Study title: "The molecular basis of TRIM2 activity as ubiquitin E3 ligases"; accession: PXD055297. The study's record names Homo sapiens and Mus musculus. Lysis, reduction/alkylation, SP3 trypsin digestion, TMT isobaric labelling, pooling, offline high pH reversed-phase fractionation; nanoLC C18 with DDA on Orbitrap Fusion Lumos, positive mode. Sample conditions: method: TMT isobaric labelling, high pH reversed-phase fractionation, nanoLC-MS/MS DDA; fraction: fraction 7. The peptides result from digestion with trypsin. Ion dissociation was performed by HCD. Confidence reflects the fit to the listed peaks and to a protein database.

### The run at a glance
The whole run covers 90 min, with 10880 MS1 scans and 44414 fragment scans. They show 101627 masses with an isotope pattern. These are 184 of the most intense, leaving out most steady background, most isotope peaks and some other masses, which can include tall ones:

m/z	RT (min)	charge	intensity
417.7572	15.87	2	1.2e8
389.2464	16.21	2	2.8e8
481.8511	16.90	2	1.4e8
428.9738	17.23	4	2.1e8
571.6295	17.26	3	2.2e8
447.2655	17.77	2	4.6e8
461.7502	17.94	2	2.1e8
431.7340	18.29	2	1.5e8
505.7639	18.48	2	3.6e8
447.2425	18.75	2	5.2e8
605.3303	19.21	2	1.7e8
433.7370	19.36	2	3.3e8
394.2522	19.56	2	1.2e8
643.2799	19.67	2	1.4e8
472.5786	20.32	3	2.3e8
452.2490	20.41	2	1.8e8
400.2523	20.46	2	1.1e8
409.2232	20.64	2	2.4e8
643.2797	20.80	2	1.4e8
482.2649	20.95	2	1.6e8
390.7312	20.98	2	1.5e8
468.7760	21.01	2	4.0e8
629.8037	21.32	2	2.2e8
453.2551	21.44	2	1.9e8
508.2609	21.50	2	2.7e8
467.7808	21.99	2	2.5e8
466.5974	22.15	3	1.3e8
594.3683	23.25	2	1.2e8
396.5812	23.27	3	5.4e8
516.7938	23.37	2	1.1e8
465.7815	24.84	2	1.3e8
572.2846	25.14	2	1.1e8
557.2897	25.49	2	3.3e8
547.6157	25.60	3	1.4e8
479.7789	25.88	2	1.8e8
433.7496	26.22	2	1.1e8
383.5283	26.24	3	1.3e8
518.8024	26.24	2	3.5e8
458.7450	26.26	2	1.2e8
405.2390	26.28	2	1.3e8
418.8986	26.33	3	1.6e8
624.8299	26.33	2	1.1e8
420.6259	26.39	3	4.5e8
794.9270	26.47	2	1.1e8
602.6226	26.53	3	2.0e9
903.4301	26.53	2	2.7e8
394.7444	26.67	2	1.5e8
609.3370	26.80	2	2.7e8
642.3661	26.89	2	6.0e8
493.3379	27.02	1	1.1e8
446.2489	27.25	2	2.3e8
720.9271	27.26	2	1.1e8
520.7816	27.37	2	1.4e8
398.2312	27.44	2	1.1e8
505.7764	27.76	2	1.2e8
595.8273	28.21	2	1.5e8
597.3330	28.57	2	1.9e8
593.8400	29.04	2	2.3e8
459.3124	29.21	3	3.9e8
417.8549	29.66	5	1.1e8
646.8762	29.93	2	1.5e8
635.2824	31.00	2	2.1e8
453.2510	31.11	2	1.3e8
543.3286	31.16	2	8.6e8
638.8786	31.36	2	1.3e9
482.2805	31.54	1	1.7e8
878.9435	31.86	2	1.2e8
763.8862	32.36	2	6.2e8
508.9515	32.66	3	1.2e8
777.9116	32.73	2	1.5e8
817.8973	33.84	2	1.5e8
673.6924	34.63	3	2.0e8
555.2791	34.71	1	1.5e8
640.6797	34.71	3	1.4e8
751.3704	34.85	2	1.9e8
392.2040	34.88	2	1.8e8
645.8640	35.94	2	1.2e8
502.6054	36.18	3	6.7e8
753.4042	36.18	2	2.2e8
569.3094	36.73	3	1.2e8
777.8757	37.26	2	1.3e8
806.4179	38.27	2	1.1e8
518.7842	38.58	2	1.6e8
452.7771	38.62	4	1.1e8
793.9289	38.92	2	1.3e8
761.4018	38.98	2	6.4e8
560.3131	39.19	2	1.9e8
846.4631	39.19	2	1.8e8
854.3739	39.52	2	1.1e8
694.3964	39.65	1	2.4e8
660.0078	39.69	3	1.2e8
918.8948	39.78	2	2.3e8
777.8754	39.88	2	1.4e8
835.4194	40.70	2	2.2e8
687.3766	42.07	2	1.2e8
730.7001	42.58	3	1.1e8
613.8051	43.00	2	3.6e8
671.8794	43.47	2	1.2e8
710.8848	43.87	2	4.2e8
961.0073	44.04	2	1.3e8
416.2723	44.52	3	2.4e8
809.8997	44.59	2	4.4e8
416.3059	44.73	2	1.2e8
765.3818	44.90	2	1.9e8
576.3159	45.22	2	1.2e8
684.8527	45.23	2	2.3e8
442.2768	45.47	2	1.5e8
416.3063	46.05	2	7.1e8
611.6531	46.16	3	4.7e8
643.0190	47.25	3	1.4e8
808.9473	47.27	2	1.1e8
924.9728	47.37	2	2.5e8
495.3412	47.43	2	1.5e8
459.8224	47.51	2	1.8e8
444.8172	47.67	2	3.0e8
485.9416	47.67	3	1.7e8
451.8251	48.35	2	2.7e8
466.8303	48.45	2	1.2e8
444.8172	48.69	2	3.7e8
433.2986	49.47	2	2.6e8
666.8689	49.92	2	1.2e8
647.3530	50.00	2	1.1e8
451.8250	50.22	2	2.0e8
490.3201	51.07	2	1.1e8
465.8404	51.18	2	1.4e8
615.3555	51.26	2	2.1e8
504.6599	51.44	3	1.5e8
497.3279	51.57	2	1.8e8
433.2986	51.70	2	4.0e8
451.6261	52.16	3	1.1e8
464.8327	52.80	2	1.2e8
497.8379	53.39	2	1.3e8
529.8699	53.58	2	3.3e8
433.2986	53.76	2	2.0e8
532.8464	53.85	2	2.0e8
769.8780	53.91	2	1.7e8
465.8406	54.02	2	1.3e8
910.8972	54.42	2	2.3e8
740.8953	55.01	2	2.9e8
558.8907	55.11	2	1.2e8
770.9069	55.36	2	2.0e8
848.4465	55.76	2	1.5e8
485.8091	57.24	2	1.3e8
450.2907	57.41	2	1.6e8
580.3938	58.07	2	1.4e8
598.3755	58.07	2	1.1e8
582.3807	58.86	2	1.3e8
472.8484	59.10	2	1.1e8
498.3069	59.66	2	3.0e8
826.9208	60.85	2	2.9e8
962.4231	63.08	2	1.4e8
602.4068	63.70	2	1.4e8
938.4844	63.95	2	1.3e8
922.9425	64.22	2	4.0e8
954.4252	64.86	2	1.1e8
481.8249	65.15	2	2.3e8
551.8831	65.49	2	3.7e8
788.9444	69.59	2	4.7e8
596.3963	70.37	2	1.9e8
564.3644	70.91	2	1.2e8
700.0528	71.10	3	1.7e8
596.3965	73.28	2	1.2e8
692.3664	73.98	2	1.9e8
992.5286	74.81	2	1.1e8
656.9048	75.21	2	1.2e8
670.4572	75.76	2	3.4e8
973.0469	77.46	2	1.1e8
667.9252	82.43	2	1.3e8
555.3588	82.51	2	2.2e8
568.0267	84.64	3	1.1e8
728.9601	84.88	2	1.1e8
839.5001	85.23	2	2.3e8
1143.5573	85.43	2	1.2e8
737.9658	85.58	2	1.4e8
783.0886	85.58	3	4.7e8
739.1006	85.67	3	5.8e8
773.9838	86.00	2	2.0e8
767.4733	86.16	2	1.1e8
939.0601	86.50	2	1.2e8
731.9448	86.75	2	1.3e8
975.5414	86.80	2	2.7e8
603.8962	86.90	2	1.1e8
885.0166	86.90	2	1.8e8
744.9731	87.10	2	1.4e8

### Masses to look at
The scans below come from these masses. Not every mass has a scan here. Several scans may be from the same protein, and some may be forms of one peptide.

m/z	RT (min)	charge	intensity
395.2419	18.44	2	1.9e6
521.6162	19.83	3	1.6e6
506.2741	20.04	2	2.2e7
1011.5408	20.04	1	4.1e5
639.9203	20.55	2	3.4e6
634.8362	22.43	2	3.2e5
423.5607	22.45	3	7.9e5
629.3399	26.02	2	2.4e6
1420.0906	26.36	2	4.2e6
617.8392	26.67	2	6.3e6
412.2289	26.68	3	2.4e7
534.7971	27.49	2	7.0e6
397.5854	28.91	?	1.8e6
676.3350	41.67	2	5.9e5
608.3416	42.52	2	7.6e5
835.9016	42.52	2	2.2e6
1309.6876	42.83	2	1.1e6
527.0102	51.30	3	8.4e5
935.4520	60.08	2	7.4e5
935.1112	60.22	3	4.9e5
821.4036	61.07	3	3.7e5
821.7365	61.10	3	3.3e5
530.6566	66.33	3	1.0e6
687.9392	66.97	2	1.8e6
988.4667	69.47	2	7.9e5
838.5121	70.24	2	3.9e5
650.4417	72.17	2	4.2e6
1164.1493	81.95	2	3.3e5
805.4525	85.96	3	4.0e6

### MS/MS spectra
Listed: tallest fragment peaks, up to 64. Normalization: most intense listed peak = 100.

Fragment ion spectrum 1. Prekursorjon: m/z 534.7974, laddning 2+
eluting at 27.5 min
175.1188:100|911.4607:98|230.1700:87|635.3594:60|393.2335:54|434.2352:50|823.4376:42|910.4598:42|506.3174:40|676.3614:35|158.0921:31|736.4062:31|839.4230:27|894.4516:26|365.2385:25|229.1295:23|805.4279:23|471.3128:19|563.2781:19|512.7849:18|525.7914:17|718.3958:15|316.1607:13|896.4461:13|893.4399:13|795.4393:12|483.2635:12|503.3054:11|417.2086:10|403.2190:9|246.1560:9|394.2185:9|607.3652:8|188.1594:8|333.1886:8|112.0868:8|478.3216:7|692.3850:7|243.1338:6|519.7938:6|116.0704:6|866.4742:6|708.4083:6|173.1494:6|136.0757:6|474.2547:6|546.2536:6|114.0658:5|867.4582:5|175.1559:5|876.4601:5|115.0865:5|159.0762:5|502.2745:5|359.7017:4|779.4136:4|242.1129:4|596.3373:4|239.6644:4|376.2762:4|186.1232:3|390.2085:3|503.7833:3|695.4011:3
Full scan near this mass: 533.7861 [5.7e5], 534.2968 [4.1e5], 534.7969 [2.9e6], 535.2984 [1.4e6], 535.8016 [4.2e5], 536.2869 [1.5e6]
Call: (+229.16)-YIETSAR
Probability correct: 99%
Protein: Ras-related protein Rab-39B (Rab39b, Q8BHC1)
What each peak is:
* 112.0868 = immonium R-17
* 136.0757 = immonium Y
* 158.0921 = y1-17
* 159.0762 = internal SA
* 175.1188 = y1
* 229.1295 = y2-17
* 230.1700 = whole tag
* 243.1338 = internal IE
* 246.1560 = y2
* 316.1607 = y3-17
* 333.1886 = y3
* 365.2385 = a1
* 393.2335 = b1
* 417.2086 = y4-17
* 434.2352 = y4
* 478.3216 = a2
* 506.3174 = b2
* 525.7914 = precursor-18^2
* 546.2536 = y5-17
* 563.2781 = y5
* 607.3652 = a3
* 635.3594 = b3
* 676.3614 = y6
* 708.4083 = a4
* 718.3958 = b4-18
* 736.4062 = b4
* 795.4393 = a5
* 805.4279 = b5-18
* 823.4376 = b5
* 876.4601 = b6-18

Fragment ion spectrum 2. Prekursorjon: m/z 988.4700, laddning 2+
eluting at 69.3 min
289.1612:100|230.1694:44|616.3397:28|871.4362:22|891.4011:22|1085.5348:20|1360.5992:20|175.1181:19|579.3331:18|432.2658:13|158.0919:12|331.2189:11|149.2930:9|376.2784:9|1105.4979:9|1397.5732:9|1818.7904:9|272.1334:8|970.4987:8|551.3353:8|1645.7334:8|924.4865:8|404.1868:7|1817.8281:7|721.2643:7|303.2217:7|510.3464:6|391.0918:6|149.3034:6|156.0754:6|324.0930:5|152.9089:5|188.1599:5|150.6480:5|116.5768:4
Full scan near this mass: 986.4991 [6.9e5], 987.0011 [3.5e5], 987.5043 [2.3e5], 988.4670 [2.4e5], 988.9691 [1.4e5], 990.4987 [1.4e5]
Call: (+229.16)-TTFYEVDC(+57.02)DVIDGGR
Probability correct: 99%
Protein: Catenin alpha-2 (Ctnna2, Q61301)
What each peak is:
* 158.0919 = y1-17
* 175.1181 = y1
* 230.1694 = whole tag
* 272.1334 = y3-17
* 289.1612 = y3
* 303.2217 = a1
* 331.2189 = b1
* 391.0918 = internal DC(+57.02)D
* 404.1868 = y4
* 432.2658 = b2
* 551.3353 = a3
* 579.3331 = b3
* 616.3397 = y6
* 871.4362 = b5
* 891.4011 = y8
* 970.4987 = b6
* 1085.5348 = b7
* 1105.4979 = y10
* 1360.5992 = b9
* 1397.5732 = y12
* 1645.7334 = y14

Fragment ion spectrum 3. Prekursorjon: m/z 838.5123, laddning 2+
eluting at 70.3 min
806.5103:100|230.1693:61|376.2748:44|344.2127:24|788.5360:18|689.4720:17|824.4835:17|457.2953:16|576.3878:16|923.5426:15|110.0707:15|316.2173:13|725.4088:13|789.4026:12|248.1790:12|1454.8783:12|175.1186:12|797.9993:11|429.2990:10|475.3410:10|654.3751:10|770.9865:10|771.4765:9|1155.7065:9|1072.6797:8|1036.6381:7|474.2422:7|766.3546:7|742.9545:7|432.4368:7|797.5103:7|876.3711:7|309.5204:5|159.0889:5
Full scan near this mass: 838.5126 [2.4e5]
Call: (+229.16)-NLM(+15.99)NAVVLTVK(+229.16)
Probability correct: 99%
Protein: Catenin alpha-2 (Ctnna2, Q61301)
What each peak is:
* 230.1693 = whole tag
* 316.2173 = a1
* 344.2127 = b1
* 376.2748 = y1
* 429.2990 = a2
* 457.2953 = b2
* 475.3410 = y2
* 576.3878 = y3
* 654.3751 = b4-64
* 689.4720 = y4
* 725.4088 = b5-64
* 788.5360 = y5
* 789.4026 = b5
* 806.5103 = precursor-64^2
* 923.5426 = b7-64
* 1072.6797 = y8

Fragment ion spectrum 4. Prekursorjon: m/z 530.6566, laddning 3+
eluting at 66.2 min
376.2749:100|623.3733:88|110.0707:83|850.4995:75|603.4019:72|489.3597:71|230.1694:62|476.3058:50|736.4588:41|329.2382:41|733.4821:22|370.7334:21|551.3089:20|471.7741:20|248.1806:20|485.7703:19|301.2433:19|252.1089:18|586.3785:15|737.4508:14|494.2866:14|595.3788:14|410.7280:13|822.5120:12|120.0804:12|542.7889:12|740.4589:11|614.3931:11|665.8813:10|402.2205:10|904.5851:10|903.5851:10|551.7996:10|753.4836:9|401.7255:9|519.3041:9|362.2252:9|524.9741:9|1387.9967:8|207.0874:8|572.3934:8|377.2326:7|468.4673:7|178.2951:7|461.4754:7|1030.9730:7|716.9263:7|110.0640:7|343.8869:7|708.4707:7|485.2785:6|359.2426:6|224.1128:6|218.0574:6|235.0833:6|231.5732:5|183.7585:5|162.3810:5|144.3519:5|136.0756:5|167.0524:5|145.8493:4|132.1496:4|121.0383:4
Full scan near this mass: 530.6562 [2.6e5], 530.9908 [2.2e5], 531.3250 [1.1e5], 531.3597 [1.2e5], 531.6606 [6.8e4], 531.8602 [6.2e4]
Call: (+229.16)-VFFINHNIK(+229.16)
Probability correct: 99%
Protein: E3 ubiquitin-protein ligase NEDD4 (Nedd4, P46935)
What each peak is:
* 110.0707 = immonium H
* 120.0804 = immonium F
* 224.1128 = internal NH-28
* 230.1694 = whole tag
* 252.1089 = internal NH
* 301.2433 = a1
* 329.2382 = b1
* 370.7334 = y4^2
* 376.2749 = y1
* 476.3058 = b2
* 485.2785 = b6-18^2
* 485.7703 = b6-17^2
* 489.3597 = y2
* 494.2866 = b6^2
* 542.7889 = b7-17^2
* 551.3089 = b7^2
* 586.3785 = y3-17
* 595.3788 = a3
* 603.4019 = y3
* 623.3733 = b3
* 736.4588 = b4
* 740.4589 = y4
* 850.4995 = b5

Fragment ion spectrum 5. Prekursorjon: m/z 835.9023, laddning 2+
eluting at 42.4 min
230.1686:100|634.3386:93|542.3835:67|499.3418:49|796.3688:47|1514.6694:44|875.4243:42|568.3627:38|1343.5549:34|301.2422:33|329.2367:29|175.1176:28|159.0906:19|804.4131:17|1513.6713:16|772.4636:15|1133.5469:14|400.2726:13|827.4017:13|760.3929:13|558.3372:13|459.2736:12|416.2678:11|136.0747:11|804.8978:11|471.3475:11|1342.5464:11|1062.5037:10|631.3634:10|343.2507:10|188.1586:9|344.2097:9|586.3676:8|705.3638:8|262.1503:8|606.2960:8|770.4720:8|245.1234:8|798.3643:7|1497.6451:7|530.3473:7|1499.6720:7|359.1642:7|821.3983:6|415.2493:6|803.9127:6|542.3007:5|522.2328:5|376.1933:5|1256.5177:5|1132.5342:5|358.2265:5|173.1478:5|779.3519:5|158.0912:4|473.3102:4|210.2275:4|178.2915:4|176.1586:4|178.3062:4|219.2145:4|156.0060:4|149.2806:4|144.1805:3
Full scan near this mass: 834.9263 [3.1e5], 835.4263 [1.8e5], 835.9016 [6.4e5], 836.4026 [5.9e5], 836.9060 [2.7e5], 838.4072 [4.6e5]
Call: (+229.16)-VSSQEDWAYNSR
Probability correct: 99%
Protein: Beta-mannosidase (Manba, Q8K2I4)
What each peak is:
* 136.0747 = immonium Y
* 158.0912 = y1-17
* 159.0906 = immonium W
* 175.1176 = y1
* 230.1686 = whole tag
* 245.1234 = y2-17
* 262.1503 = y2
* 301.2422 = a1
* 329.2367 = b1
* 359.1642 = y3-17
* 376.1933 = y3
* 416.2678 = b2
* 522.2328 = y4-17
* 631.3634 = b4
* 760.3929 = b5
* 779.3519 = y6-17
* 796.3688 = y6
* 827.4017 = precursor-17^2
* 875.4243 = b6
* 1132.5342 = b8
* 1342.5464 = y11

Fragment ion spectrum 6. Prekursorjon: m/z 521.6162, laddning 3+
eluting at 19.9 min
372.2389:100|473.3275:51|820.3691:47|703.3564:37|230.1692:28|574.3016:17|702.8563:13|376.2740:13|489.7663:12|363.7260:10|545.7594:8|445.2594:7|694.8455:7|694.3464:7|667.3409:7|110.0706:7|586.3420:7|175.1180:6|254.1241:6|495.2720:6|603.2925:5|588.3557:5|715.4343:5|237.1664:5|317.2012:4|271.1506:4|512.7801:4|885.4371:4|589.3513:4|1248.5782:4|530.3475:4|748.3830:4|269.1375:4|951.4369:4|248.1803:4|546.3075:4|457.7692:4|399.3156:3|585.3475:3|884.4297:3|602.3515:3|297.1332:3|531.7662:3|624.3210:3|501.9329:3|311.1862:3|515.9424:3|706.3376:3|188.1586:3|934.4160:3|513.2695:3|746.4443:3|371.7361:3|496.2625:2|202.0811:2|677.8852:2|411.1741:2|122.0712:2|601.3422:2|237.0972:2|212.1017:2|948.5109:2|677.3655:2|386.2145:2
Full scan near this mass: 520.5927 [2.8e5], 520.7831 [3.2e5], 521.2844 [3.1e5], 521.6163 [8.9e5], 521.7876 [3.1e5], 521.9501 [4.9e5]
Call: (+229.16)-SQEMDNRPK(+229.16)
Probability correct: 99%
Protein: Adaptin ear-binding coat-associated protein 1 (Necap1, Q9CR95)
What each peak is:
* 230.1692 = whole tag
* 237.1664 = y2^2
* 271.1506 = internal NR
* 317.2012 = b1
* 363.7260 = y4-17^2
* 372.2389 = y4^2
* 376.2740 = y1
* 445.2594 = b2
* 473.3275 = y2
* 495.2720 = y6^2
* 515.9424 = precursor-17^3
* 545.7594 = b7^2
* 546.3075 = a3
* 574.3016 = b3
* 820.3691 = b5
* 934.4160 = b6

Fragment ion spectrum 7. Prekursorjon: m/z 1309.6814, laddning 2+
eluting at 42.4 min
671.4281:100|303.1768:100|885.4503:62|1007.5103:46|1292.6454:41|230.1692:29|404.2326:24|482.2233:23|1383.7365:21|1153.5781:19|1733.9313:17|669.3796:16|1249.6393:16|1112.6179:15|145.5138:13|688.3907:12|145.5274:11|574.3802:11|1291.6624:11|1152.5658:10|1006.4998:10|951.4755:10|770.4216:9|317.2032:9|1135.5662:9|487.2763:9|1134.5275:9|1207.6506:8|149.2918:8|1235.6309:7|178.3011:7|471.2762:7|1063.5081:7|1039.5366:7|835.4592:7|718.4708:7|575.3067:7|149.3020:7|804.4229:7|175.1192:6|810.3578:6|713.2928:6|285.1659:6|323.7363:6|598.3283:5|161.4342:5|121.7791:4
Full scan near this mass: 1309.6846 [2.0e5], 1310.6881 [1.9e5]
Call: (+229.16)-SSPPATDPGPVPSSPSQEPPTK(+229.16)
Probability correct: 90%
Protein: UBX domain-containing protein 1 (Ubxn1, Q922Y1)
What each peak is:
* 230.1692 = whole tag
* 317.2032 = b1
* 404.2326 = b2
* 482.2233 = internal PPATD
* 574.3802 = y3
* 598.3283 = b4
* 669.3796 = b5
* 671.4281 = y4
* 770.4216 = b6
* 885.4503 = b7
* 1039.5366 = b9
* 1112.6179 = y8
* 1207.6506 = a11
* 1235.6309 = b11
* 1383.7365 = y11
* 1733.9313 = y15

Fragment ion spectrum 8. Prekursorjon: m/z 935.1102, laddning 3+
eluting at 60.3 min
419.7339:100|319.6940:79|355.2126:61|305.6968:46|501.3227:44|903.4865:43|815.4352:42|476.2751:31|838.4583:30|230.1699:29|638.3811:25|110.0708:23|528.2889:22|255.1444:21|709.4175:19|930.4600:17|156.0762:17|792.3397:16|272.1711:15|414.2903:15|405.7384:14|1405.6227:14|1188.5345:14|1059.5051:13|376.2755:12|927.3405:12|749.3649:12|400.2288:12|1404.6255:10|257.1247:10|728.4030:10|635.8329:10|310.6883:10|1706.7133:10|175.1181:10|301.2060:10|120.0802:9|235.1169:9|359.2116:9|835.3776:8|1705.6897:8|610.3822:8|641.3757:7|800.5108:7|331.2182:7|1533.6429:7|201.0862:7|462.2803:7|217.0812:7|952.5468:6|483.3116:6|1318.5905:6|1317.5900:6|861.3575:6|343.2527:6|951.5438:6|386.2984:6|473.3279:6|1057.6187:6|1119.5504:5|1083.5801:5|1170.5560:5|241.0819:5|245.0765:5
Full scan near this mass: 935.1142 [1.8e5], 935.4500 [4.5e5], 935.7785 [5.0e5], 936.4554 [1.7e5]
Call: (+229.16)-ALSHAELFGDESEEEDSSLGAGAPR
Probability correct: 99%
Protein: RNA exonuclease 1 homolog (Rexo1, Q7TT28)
What each peak is:
* 110.0708 = immonium H
* 120.0802 = immonium F
* 175.1181 = y1
* 201.0862 = internal AE
* 217.0812 = internal ES
* 230.1699 = whole tag
* 245.0765 = internal DE
* 255.1444 = y2-17
* 257.1247 = internal GAGA
* 272.1711 = y2
* 301.2060 = b1
* 310.6883 = b4-18^2
* 319.6940 = b4^2
* 355.2126 = b5^2
* 386.2984 = a2
* 400.2288 = y4
* 414.2903 = b2
* 419.7339 = b6^2
* 473.3279 = a3
* 476.2751 = b7^2
* 483.3116 = b3-18
* 501.3227 = b3
* 528.2889 = y6
* 610.3822 = a4
* 635.8329 = b10^2
* 638.3811 = b4
* 641.3757 = y7
* 709.4175 = b5
* 728.4030 = y8
* 815.4352 = y9
* 838.4583 = b6
* 930.4600 = y10
* 951.5438 = b7
* 952.5468 = b7+i
* 1059.5051 = y11
* 1317.5900 = y13
* 1318.5905 = y13+i
* 1404.6255 = y14
* 1405.6227 = y14+i

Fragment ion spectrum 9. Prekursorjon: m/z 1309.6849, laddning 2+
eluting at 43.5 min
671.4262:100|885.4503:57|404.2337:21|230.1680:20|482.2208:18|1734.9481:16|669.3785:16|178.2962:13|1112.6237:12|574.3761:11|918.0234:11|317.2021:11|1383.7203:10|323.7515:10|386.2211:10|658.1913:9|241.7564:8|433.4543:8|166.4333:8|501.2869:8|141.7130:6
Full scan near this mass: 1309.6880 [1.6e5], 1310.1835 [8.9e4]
Same precursor as scan 7. Recurring here: that scan's b1, b2, b5, b7, y3, y4, y8 and y11.
Call: (+229.16)-SSPPATDPGPVPSSPSQEPPTK(+229.16)
Probability correct: 90%
Protein: UBX domain-containing protein 1 (Ubxn1, Q922Y1)
What each peak is:
* 230.1680 = whole tag
* 317.2021 = b1
* 386.2211 = b2-18
* 404.2337 = b2
* 482.2208 = internal PPATD
* 501.2869 = b3
* 574.3761 = y3
* 669.3785 = b5
* 671.4262 = y4
* 885.4503 = b7
* 1112.6237 = y8
* 1383.7203 = y11

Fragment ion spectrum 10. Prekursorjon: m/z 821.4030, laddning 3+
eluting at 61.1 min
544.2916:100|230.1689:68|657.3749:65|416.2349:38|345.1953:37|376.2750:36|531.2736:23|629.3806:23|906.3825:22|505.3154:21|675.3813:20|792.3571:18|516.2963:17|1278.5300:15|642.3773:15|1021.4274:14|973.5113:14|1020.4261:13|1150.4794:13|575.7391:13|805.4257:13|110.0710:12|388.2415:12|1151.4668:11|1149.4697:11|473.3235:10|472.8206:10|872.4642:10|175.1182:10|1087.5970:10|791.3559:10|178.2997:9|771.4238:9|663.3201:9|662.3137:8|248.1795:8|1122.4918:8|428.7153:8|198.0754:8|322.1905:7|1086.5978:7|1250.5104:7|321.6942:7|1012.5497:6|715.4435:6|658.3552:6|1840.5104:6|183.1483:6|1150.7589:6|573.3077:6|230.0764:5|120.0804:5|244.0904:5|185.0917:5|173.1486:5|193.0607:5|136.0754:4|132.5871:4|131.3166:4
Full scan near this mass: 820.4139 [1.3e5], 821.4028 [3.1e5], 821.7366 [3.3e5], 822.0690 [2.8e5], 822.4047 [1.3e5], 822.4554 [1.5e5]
Call: (+229.16)-WDMEDNEQVLTTEHEK(+229.16)
Probability correct: 98%
Protein: Probable splicing factor YJU2B (Yju2b, Q9D516)
What each peak is:
* 110.0710 = immonium H
* 230.1689 = whole tag
* 321.6942 = y3^2
* 376.2750 = y1
* 505.3154 = y2
* 531.2736 = b2
* 642.3773 = y3
* 662.3137 = b3
* 771.4238 = y4
* 791.3559 = b4
* 872.4642 = y5
* 906.3825 = b5
* 973.5113 = y6
* 1020.4261 = b6
* 1021.4274 = b6+i
* 1086.5978 = y7
* 1087.5970 = y7+i
* 1149.4697 = b7
* 1150.4794 = b7+i

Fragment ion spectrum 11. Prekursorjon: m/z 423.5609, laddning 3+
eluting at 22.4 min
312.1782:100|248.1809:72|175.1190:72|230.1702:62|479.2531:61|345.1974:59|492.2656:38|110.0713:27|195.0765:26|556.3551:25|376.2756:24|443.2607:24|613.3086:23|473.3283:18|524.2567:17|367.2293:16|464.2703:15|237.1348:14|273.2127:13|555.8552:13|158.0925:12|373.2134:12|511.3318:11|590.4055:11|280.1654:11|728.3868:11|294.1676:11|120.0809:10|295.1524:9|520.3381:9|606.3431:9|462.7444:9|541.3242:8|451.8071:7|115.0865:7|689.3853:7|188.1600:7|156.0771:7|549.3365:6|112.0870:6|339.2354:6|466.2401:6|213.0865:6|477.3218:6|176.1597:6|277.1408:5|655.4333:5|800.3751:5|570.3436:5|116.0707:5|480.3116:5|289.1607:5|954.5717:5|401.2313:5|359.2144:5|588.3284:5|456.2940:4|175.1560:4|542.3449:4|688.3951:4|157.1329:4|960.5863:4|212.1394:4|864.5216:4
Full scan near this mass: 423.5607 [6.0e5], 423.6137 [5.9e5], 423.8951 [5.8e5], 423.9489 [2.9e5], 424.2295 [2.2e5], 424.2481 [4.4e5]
Call: (+229.16)-DFPRPDHR
Probability correct: 98%
Protein: Scaffold attachment factor B2 (Safb2, Q80YR5)
What each peak is:
* 110.0713 = immonium H
* 112.0870 = immonium R-17
* 120.0809 = immonium F
* 158.0925 = y1-17
* 175.1190 = y1
* 213.0865 = internal PD
* 230.1702 = whole tag
* 294.1676 = y2-18
* 295.1524 = y2-17
* 312.1782 = y2
* 345.1974 = b1
* 373.2134 = b4^2
* 401.2313 = internal FPR
* 462.7444 = y7^2
* 464.2703 = a2
* 466.2401 = internal PRPD
* 479.2531 = b6^2
* 492.2656 = b2
* 524.2567 = y4
* 728.3868 = b4-17

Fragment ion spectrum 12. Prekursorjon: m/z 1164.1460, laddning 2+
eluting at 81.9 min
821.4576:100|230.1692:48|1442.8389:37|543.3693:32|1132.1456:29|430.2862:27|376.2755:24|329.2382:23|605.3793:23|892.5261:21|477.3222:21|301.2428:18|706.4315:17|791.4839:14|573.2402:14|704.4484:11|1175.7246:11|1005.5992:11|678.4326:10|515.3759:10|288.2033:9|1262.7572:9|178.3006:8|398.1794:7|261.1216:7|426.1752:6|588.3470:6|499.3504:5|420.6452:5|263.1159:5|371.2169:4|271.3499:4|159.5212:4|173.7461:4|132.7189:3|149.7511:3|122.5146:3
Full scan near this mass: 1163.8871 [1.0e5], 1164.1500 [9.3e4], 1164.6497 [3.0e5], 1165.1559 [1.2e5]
Call: (+229.16)-VTLYDPM(+15.99)SGILTSVQTK(+229.16)
Probability correct: 99%
Protein: E3 ubiquitin-protein ligase NEDD4 (Nedd4, P46935)
What each peak is:
* 230.1692 = whole tag
* 301.2428 = a1
* 329.2382 = b1
* 376.2755 = y1
* 430.2862 = b2
* 477.3222 = y2
* 515.3759 = a3
* 543.3693 = b3
* 588.3470 = y3-17
* 605.3793 = y3
* 678.4326 = a4
* 704.4484 = y4
* 706.4315 = b4
* 791.4839 = y5
* 821.4576 = b5
* 892.5261 = y6
* 1132.1456 = precursor-64^2
* 1175.7246 = y9
* 1262.7572 = y10
* 1442.8389 = y12-64

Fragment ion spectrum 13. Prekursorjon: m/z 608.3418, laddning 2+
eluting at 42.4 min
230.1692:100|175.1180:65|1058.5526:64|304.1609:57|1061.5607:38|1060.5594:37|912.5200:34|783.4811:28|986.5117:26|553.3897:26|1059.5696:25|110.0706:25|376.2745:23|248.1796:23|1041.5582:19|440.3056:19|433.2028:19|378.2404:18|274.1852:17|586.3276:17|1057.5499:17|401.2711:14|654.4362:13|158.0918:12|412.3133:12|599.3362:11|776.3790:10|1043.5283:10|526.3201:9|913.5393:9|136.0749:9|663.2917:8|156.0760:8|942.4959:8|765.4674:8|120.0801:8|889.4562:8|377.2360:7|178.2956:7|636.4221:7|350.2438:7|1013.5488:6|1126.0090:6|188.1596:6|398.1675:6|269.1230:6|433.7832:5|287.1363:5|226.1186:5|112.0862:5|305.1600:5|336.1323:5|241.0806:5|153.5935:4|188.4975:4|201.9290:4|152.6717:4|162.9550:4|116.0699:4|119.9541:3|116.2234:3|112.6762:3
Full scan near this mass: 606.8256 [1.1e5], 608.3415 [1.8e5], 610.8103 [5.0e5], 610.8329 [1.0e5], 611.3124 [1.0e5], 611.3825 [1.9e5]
Call: (+229.16)-PILTEEER
Probability correct: 99%
Protein: UBX domain-containing protein 1 (Ubxn1, Q922Y1)
What each peak is:
* 112.0862 = immonium R-17
* 158.0918 = y1-17
* 175.1180 = y1
* 230.1692 = whole tag
* 287.1363 = y2-17
* 304.1609 = y2
* 412.3133 = a2
* 433.2028 = y3
* 440.3056 = b2
* 553.3897 = b3
* 599.3362 = precursor-18^2
* 636.4221 = b4-18
* 654.4362 = b4
* 663.2917 = y5
* 765.4674 = b5-18
* 776.3790 = y6
* 783.4811 = b5
* 889.4562 = y7
* 912.5200 = b6
* 1041.5582 = b7

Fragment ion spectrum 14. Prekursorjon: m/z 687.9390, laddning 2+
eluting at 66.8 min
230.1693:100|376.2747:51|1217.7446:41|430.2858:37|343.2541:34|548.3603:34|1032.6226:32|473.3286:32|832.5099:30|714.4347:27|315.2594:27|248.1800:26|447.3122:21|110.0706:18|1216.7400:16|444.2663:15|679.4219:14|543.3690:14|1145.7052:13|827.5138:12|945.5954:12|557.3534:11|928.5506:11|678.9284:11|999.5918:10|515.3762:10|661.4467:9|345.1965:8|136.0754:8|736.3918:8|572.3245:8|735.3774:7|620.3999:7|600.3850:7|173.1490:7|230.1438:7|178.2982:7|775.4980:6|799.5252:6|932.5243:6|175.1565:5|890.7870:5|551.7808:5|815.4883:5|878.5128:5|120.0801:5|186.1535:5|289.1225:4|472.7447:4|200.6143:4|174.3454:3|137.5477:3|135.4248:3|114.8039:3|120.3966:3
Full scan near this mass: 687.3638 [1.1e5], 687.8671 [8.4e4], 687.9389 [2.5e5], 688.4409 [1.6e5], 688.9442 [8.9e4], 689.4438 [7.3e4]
Call: (+229.16)-LSIGNITAK(+229.16)
Probability correct: 99%
Protein: Adaptin ear-binding coat-associated protein 1 (Necap1, Q9CR95)
What each peak is:
* 230.1693 = whole tag
* 315.2594 = a1
* 343.2541 = b1
* 376.2747 = y1
* 430.2858 = b2
* 447.3122 = y2
* 515.3762 = a3
* 543.3690 = b3
* 548.3603 = y3
* 600.3850 = b4
* 661.4467 = y4
* 678.9284 = precursor-18^2
* 679.4219 = precursor-17^2
* 714.4347 = b5
* 799.5252 = a6
* 815.4883 = y6-17
* 827.5138 = b6
* 832.5099 = y6
* 945.5954 = y7
* 999.5918 = b8
* 1032.6226 = y8

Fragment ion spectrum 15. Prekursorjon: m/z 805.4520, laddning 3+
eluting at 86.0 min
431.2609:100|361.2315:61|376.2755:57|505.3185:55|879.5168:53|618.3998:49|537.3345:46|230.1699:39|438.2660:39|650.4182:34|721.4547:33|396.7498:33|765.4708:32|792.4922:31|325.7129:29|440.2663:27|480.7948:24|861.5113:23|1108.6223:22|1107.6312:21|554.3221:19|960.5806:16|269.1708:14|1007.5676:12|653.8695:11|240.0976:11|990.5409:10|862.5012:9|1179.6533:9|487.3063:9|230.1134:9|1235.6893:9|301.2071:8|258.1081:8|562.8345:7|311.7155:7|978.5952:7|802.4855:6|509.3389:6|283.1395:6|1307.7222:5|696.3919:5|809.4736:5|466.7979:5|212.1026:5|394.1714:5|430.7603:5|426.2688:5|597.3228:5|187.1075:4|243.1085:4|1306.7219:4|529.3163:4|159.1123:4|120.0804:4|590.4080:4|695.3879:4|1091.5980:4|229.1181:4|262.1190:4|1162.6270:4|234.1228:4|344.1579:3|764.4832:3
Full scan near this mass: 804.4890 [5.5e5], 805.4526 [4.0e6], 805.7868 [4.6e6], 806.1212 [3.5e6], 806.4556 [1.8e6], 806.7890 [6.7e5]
Call: (+229.16)-AHVLAASVEQATQNFLEK(+229.16)
Probability correct: 85%
Other contenders: (+229.16)-AHVLAASVEQATNQFLEK(+229.16) (confidence 15%)
These differ by one swap of neighbours.
Protein: Catenin alpha-2 (Ctnna2, Q61301)
What each peak is (first sequence):
* 120.0804 = immonium F
* 159.1123 = internal SV-28
* 187.1075 = internal SV
* 212.1026 = internal TQ-18
* 229.1181 = internal VE
* 230.1134 = internal TQ
* 230.1699 = whole tag
* 234.1228 = internal NF-28
* 240.0976 = internal EQ-18
* 243.1085 = internal QN
* 258.1081 = internal EQ
* 262.1190 = internal NF
* 269.1708 = b3^2
* 301.2071 = b1
* 325.7129 = b4^2
* 344.1579 = internal TQN
* 361.2315 = b5^2
* 376.2755 = y1
* 396.7498 = b6^2
* 431.2609 = b7-18^2
* 438.2660 = b2
* 440.2663 = b7^2
* 480.7948 = b8-18^2
* 487.3063 = y2-18
* 505.3185 = y2
* 509.3389 = a3
* 537.3345 = b3
* 554.3221 = b9^2
* 618.3998 = y3
* 650.4182 = b4
* 653.8695 = b11^2
* 695.3879 = b12-18^2
* 721.4547 = b5
* 765.4708 = y4
* 792.4922 = b6
* 861.5113 = b7-18
* 879.5168 = b7
* 960.5806 = b8-18
* 978.5952 = b8
* 990.5409 = y6-17
* 1007.5676 = y6
* 1091.5980 = y7-17
* 1107.6312 = b9
* 1108.6223 = y7
* 1162.6270 = y8-17
* 1179.6533 = y8
* 1235.6893 = b10
* 1306.7219 = b11
* 1307.7222 = y9
Probable second peptide in the scan: (+229.16)-FGYVLPDITK(+229.16) [z=2] - y3 590.4080, b3 597.3228, b4 696.3919, y5 802.4855, b5 809.4736

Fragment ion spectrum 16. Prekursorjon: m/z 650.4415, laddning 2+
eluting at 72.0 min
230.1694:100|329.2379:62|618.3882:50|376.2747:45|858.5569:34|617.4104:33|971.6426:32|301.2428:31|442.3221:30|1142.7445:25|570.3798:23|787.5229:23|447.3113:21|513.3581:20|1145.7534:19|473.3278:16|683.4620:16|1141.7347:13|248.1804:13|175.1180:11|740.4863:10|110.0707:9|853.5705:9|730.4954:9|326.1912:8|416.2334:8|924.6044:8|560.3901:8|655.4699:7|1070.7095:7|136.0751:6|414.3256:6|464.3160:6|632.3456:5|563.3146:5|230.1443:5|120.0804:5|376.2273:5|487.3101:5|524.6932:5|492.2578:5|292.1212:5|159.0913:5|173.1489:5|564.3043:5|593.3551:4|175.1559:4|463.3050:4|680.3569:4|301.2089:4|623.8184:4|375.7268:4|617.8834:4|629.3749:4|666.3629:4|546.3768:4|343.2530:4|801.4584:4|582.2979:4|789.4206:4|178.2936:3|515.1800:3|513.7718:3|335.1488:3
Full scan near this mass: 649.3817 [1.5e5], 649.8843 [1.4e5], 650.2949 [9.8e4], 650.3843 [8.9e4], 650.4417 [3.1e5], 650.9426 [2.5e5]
Call: (+229.16)-VIAGIGLAK(+229.16)
Probability correct: 99%
Protein: E3 ubiquitin-protein ligase NEDD4 (Nedd4, P46935)
What each peak is:
* 230.1694 = whole tag
* 301.2428 = a1
* 329.2379 = b1
* 376.2747 = y1
* 414.3256 = a2
* 442.3221 = b2
* 447.3113 = y2
* 513.3581 = b3
* 560.3901 = y3
* 570.3798 = b4
* 617.4104 = y4
* 655.4699 = a5
* 683.4620 = b5
* 730.4954 = y5
* 740.4863 = b6
* 787.5229 = y6
* 853.5705 = b7
* 858.5569 = y7
* 924.6044 = b8
* 971.6426 = y8

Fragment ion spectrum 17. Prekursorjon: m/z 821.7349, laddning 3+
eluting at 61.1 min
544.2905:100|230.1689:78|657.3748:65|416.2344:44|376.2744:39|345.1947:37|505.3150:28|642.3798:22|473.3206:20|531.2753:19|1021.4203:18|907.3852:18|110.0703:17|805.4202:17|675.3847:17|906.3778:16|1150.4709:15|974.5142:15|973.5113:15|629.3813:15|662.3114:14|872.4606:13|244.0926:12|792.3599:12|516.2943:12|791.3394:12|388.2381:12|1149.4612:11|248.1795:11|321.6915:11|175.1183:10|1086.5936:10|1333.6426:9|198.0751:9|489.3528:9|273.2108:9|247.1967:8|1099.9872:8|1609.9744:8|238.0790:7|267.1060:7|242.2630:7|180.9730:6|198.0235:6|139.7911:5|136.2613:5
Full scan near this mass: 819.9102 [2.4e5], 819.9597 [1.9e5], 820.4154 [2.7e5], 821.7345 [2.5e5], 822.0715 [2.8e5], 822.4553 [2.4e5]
Call: (+229.16)-WDMEDNEQVLTTEHEK(+229.16) at M+1
Probability correct: 98%
Protein: Probable splicing factor YJU2B (Yju2b, Q9D516)
What each peak is:
* 110.0703 = immonium H
* 230.1689 = whole tag
* 321.6915 = y3^2
* 376.2744 = y1
* 505.3150 = y2
* 531.2753 = b2
* 642.3798 = y3
* 657.3748 = y9^2
* 662.3114 = b3
* 872.4606 = y5
* 906.3778 = b5
* 907.3852 = b5+i
* 973.5113 = y6
* 974.5142 = y6+i
* 1086.5936 = y7
* 1149.4612 = b7
* 1150.4709 = b7+i

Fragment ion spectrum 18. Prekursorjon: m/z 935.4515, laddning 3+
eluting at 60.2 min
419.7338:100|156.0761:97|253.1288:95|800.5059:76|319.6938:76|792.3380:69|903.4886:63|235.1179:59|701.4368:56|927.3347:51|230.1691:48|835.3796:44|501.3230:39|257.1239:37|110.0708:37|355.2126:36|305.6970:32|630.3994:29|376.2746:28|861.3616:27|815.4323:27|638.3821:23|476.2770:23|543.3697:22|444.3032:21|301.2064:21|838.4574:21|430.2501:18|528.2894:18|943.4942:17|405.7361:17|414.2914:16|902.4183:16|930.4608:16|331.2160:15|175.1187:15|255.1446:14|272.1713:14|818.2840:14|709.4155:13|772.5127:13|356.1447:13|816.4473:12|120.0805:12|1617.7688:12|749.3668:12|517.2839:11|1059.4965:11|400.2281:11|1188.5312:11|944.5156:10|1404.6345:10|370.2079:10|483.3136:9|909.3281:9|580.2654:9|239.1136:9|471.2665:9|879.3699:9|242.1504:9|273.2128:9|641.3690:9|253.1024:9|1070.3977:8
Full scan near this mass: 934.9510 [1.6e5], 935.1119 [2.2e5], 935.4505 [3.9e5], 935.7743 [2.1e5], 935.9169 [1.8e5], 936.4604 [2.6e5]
Call: (+229.16)-ALSHAELFGDESEEEDSSLGAGAPR at M+1
Probability correct: 90%
Protein: RNA exonuclease 1 homolog (Rexo1, Q7TT28)
What each peak is:
* 110.0708 = immonium H
* 120.0805 = immonium F
* 175.1187 = y1
* 230.1691 = whole tag
* 242.1504 = internal LGA
* 255.1446 = y2-17
* 257.1239 = internal GAGA
* 272.1713 = y2
* 273.2128 = a1
* 301.2064 = b1
* 319.6938 = b4^2
* 355.2126 = b5^2
* 400.2281 = y4
* 414.2914 = b2
* 419.7338 = b6^2
* 471.2665 = y5
* 476.2770 = b7^2
* 483.3136 = b3-18
* 501.3230 = b3
* 528.2894 = y6
* 638.3821 = b4
* 641.3690 = y7
* 709.4155 = b5
* 815.4323 = y9
* 838.4574 = b6
* 930.4608 = y10
* 1059.4965 = y11
* 1188.5312 = y12
* 1404.6345 = y14

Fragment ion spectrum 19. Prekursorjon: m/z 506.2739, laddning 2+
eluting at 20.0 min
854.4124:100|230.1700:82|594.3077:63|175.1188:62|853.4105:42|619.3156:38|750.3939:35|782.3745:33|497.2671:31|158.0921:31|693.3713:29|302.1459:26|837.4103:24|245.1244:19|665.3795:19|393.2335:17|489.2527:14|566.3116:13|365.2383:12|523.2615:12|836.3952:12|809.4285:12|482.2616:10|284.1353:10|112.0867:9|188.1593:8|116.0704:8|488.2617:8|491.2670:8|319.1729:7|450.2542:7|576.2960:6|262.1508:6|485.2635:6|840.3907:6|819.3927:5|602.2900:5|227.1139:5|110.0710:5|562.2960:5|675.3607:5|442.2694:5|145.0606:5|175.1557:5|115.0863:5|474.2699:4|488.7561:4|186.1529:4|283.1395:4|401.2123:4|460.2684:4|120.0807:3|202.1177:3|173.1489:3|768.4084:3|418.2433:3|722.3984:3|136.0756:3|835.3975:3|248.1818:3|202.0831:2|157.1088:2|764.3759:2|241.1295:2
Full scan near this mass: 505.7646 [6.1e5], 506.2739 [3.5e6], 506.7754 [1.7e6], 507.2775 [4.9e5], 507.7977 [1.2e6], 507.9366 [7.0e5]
Call: (+229.16)-YGGSVGSR
Probability correct: 99%
Protein: UBX domain-containing protein 1 (Ubxn1, Q922Y1)
What each peak is:
* 112.0867 = immonium R-17
* 136.0756 = immonium Y
* 145.0606 = internal GS
* 157.1088 = y1-18
* 158.0921 = y1-17
* 175.1188 = y1
* 202.0831 = internal GGS
* 230.1700 = whole tag
* 245.1244 = y2-17
* 262.1508 = y2
* 302.1459 = y3-17
* 319.1729 = y3
* 365.2383 = a1
* 393.2335 = b1
* 401.2123 = y4-17
* 418.2433 = y4
* 450.2542 = b2
* 497.2671 = precursor-18^2
* 562.2960 = y6
* 566.3116 = a4
* 576.2960 = b4-18
* 594.3077 = b4
* 602.2900 = y7-17
* 619.3156 = y7
* 665.3795 = a5
* 675.3607 = b5-18
* 693.3713 = b5
* 722.3984 = a6
* 750.3939 = b6

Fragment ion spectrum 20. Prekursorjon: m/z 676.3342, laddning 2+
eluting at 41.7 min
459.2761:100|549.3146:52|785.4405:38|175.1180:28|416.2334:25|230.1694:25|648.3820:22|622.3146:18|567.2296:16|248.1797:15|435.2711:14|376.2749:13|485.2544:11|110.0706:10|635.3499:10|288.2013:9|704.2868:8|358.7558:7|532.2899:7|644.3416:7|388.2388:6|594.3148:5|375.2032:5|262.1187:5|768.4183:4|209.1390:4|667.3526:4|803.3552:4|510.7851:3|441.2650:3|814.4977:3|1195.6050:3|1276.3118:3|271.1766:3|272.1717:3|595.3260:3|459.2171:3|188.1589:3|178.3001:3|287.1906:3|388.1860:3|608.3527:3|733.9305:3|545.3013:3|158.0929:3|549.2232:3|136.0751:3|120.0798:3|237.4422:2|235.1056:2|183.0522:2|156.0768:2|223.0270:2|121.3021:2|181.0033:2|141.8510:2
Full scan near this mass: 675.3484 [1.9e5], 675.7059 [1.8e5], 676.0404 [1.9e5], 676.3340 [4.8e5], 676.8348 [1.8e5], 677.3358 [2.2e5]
Call: (+229.16)-GEC(+47.98)HVNFIR
Probability correct: 90%
Protein: Beta-mannosidase (Manba, Q8K2I4)
What each peak is:
* 110.0706 = immonium H
* 120.0798 = immonium F
* 158.0929 = y1-17
* 175.1180 = y1
* 230.1694 = whole tag
* 262.1187 = internal NF
* 271.1766 = y2-17
* 287.1906 = b1
* 288.2013 = y2
* 375.2032 = internal NFI
* 388.2388 = a2
* 416.2334 = b2
* 435.2711 = y3
* 532.2899 = y4-17
* 549.3146 = y4
* 567.2296 = b3
* 648.3820 = y5
* 704.2868 = b4
* 768.4183 = y6-17
* 785.4405 = y6
* 803.3552 = b5

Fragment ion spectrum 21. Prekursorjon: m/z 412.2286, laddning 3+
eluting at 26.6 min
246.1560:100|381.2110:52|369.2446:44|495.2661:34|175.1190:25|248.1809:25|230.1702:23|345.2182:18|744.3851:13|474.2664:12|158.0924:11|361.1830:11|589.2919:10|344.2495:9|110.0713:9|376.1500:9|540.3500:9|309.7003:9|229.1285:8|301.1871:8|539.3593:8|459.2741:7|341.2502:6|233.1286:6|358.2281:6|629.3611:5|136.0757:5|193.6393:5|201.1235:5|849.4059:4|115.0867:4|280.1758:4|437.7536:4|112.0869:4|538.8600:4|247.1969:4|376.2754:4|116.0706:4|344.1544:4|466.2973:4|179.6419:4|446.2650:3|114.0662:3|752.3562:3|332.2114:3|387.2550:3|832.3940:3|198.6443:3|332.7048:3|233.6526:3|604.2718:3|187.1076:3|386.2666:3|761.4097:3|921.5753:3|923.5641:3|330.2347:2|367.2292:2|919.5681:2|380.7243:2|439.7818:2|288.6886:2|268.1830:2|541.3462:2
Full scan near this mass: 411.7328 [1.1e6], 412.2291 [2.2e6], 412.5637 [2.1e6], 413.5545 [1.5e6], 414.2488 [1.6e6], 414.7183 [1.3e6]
Call: (+229.16)-RPYDLDAR
Probability correct: 99%
Protein: Scaffold attachment factor B2 (Safb2, Q80YR5)
What each peak is:
* 112.0869 = immonium R-17
* 136.0757 = immonium Y
* 158.0924 = y1-17
* 175.1190 = y1
* 193.6393 = b1^2
* 229.1285 = y2-17
* 230.1702 = whole tag
* 233.6526 = b2-17^2
* 246.1560 = y2
* 344.1544 = y3-17
* 361.1830 = y3
* 376.1500 = internal PYD
* 381.2110 = b4^2
* 386.2666 = b1
* 437.7536 = b5^2
* 466.2973 = b2-17
* 474.2664 = y4
* 495.2661 = b6^2
* 589.2919 = y5
* 629.3611 = b3-17
* 744.3851 = b4-17
* 752.3562 = y6
* 761.4097 = b4
* 849.4059 = y7

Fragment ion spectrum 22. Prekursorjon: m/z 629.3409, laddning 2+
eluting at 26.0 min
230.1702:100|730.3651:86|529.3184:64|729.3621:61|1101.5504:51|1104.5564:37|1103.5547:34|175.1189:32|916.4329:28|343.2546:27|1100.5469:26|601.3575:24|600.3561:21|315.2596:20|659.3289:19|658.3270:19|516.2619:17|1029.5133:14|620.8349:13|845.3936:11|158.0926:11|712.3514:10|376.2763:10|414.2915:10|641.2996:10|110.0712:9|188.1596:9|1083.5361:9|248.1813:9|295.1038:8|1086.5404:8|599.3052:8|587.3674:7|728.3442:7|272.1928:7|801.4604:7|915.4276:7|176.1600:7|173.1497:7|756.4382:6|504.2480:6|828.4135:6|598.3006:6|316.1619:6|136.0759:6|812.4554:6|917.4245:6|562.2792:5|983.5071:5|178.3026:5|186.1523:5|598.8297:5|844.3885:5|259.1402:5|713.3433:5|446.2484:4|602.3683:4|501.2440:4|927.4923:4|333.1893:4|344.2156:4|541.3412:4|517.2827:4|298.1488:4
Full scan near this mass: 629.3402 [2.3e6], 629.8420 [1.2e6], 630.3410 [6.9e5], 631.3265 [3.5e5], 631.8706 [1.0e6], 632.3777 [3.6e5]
Call: (+229.16)-LADAPGGGGGTR
Probability correct: 99%
Protein: Scaffold attachment factor B2 (Safb2, Q80YR5)
What each peak is:
* 158.0926 = y1-17
* 175.1189 = y1
* 230.1702 = whole tag
* 259.1402 = y2-17
* 315.2596 = a1
* 316.1619 = y3-17
* 333.1893 = y3
* 343.2546 = b1
* 414.2915 = b2
* 504.2480 = y6
* 529.3184 = b3
* 600.3561 = b4
* 641.2996 = y8-17
* 658.3270 = y8
* 729.3621 = y9
* 844.3885 = y10
* 915.4276 = y11

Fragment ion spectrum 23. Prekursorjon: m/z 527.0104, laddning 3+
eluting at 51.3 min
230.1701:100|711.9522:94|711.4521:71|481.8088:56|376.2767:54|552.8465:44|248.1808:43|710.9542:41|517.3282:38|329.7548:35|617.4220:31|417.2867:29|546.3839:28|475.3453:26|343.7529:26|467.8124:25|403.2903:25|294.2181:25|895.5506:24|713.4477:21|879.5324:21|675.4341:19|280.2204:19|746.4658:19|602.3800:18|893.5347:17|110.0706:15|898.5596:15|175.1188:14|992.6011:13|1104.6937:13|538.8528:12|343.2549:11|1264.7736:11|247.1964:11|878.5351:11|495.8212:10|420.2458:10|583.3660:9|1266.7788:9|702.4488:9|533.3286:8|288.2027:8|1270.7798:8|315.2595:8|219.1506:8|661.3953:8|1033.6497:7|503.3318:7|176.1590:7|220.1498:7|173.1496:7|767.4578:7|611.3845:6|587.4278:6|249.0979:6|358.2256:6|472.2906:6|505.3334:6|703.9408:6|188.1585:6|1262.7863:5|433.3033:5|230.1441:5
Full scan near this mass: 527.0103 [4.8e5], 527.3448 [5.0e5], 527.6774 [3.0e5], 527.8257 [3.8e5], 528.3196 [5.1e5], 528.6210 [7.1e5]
Call: (+229.16)-K(+229.16)VFEAAVK(+229.16)
Probability correct: 99%
Protein: Beta-secretase 1 (Bace1, P56818)
What each peak is:
* 230.1701 = whole tag
* 294.2181 = b1^2
* 343.7529 = b2^2
* 376.2767 = y1
* 417.2867 = b3^2
* 475.3453 = y2
* 481.8088 = b4^2
* 517.3282 = b5^2
* 546.3839 = y3
* 552.8465 = b6^2
* 587.4278 = b1
* 602.3800 = b7^2
* 617.4220 = y4
* 746.4658 = y5
* 893.5347 = y6
* 992.6011 = y7
* 1033.6497 = b5
* 1104.6937 = b6

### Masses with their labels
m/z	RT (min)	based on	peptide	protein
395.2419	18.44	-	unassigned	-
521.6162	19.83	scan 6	(+229.16)-SQEMDNRPK(+229.16)	Necap1
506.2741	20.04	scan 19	(+229.16)-YGGSVGSR	Ubxn1
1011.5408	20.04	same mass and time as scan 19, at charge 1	(+229.16)-YGGSVGSR	Ubxn1
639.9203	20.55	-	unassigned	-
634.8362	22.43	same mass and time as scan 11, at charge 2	(+229.16)-DFPRPDHR	Safb2
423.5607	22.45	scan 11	(+229.16)-DFPRPDHR	Safb2
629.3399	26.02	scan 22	(+229.16)-LADAPGGGGGTR	Safb2
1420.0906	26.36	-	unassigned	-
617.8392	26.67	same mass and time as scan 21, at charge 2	(+229.16)-RPYDLDAR	Safb2
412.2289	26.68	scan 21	(+229.16)-RPYDLDAR	Safb2
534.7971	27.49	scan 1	(+229.16)-YIETSAR	Rab39b
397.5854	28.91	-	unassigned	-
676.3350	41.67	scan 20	(+229.16)-GEC(+47.98)HVNFIR	Manba
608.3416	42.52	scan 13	(+229.16)-PILTEEER	Ubxn1
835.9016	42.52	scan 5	(+229.16)-VSSQEDWAYNSR	Manba
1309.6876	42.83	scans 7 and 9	(+229.16)-SSPPATDPGPVPSSPSQEPPTK(+229.16)	Ubxn1
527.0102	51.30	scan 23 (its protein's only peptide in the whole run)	(+229.16)-K(+229.16)VFEAAVK(+229.16)	Bace1 (rests on one peptide)
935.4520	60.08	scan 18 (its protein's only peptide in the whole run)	(+229.16)-ALSHAELFGDESEEEDSSLGAGAPR at M+1	Rexo1 (rests on one peptide)
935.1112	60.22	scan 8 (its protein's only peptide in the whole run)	(+229.16)-ALSHAELFGDESEEEDSSLGAGAPR	Rexo1 (rests on one peptide)
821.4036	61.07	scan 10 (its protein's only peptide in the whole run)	(+229.16)-WDMEDNEQVLTTEHEK(+229.16)	Yju2b (rests on one peptide)
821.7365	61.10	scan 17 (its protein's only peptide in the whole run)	(+229.16)-WDMEDNEQVLTTEHEK(+229.16) at M+1	Yju2b (rests on one peptide)
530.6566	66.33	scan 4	(+229.16)-VFFINHNIK(+229.16)	Nedd4
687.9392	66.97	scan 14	(+229.16)-LSIGNITAK(+229.16)	Necap1
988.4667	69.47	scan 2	(+229.16)-TTFYEVDC(+57.02)DVIDGGR	Ctnna2
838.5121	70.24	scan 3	(+229.16)-NLM(+15.99)NAVVLTVK(+229.16)	Ctnna2
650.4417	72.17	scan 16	(+229.16)-VIAGIGLAK(+229.16)	Nedd4
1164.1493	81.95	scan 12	(+229.16)-VTLYDPM(+15.99)SGILTSVQTK(+229.16)	Nedd4
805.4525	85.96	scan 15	(+229.16)-AHVLAASVEQATQNFLEK(+229.16)	Ctnna2

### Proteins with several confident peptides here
- Scans 2, 3 and 15: 3 peptides of Catenin alpha-2 (Ctnna2, Q61301). These scans cover residues 57-74, 818-832 and 871-881 of its 953 residues.
- Scans 4, 12 and 16: 3 peptides of E3 ubiquitin-protein ligase NEDD4 (Nedd4, P46935). These scans cover residues 84-92, 105-121 and 476-484 of its 887 residues.
- Scans 5 and 20: 2 peptides of Beta-mannosidase (Manba, Q8K2I4). These scans cover residues 174-182 and 569-580 of its 879 residues.
- Scans 6 and 14: 2 peptides of Adaptin ear-binding coat-associated protein 1 (Necap1, Q9CR95). These scans cover residues 140-148 and 161-169 of its 275 residues.
- Scans 7, 9, 13 and 19: 3 peptides of UBX domain-containing protein 1 (Ubxn1, Q922Y1). These scans cover residues 84-91 and 179-208 of its 297 residues.
- Scans 11, 21 and 22: 3 peptides of Scaffold attachment factor B2 (Safb2, Q80YR5). These scans cover residues 313-324, 772-779 and 799-806 of its 991 residues.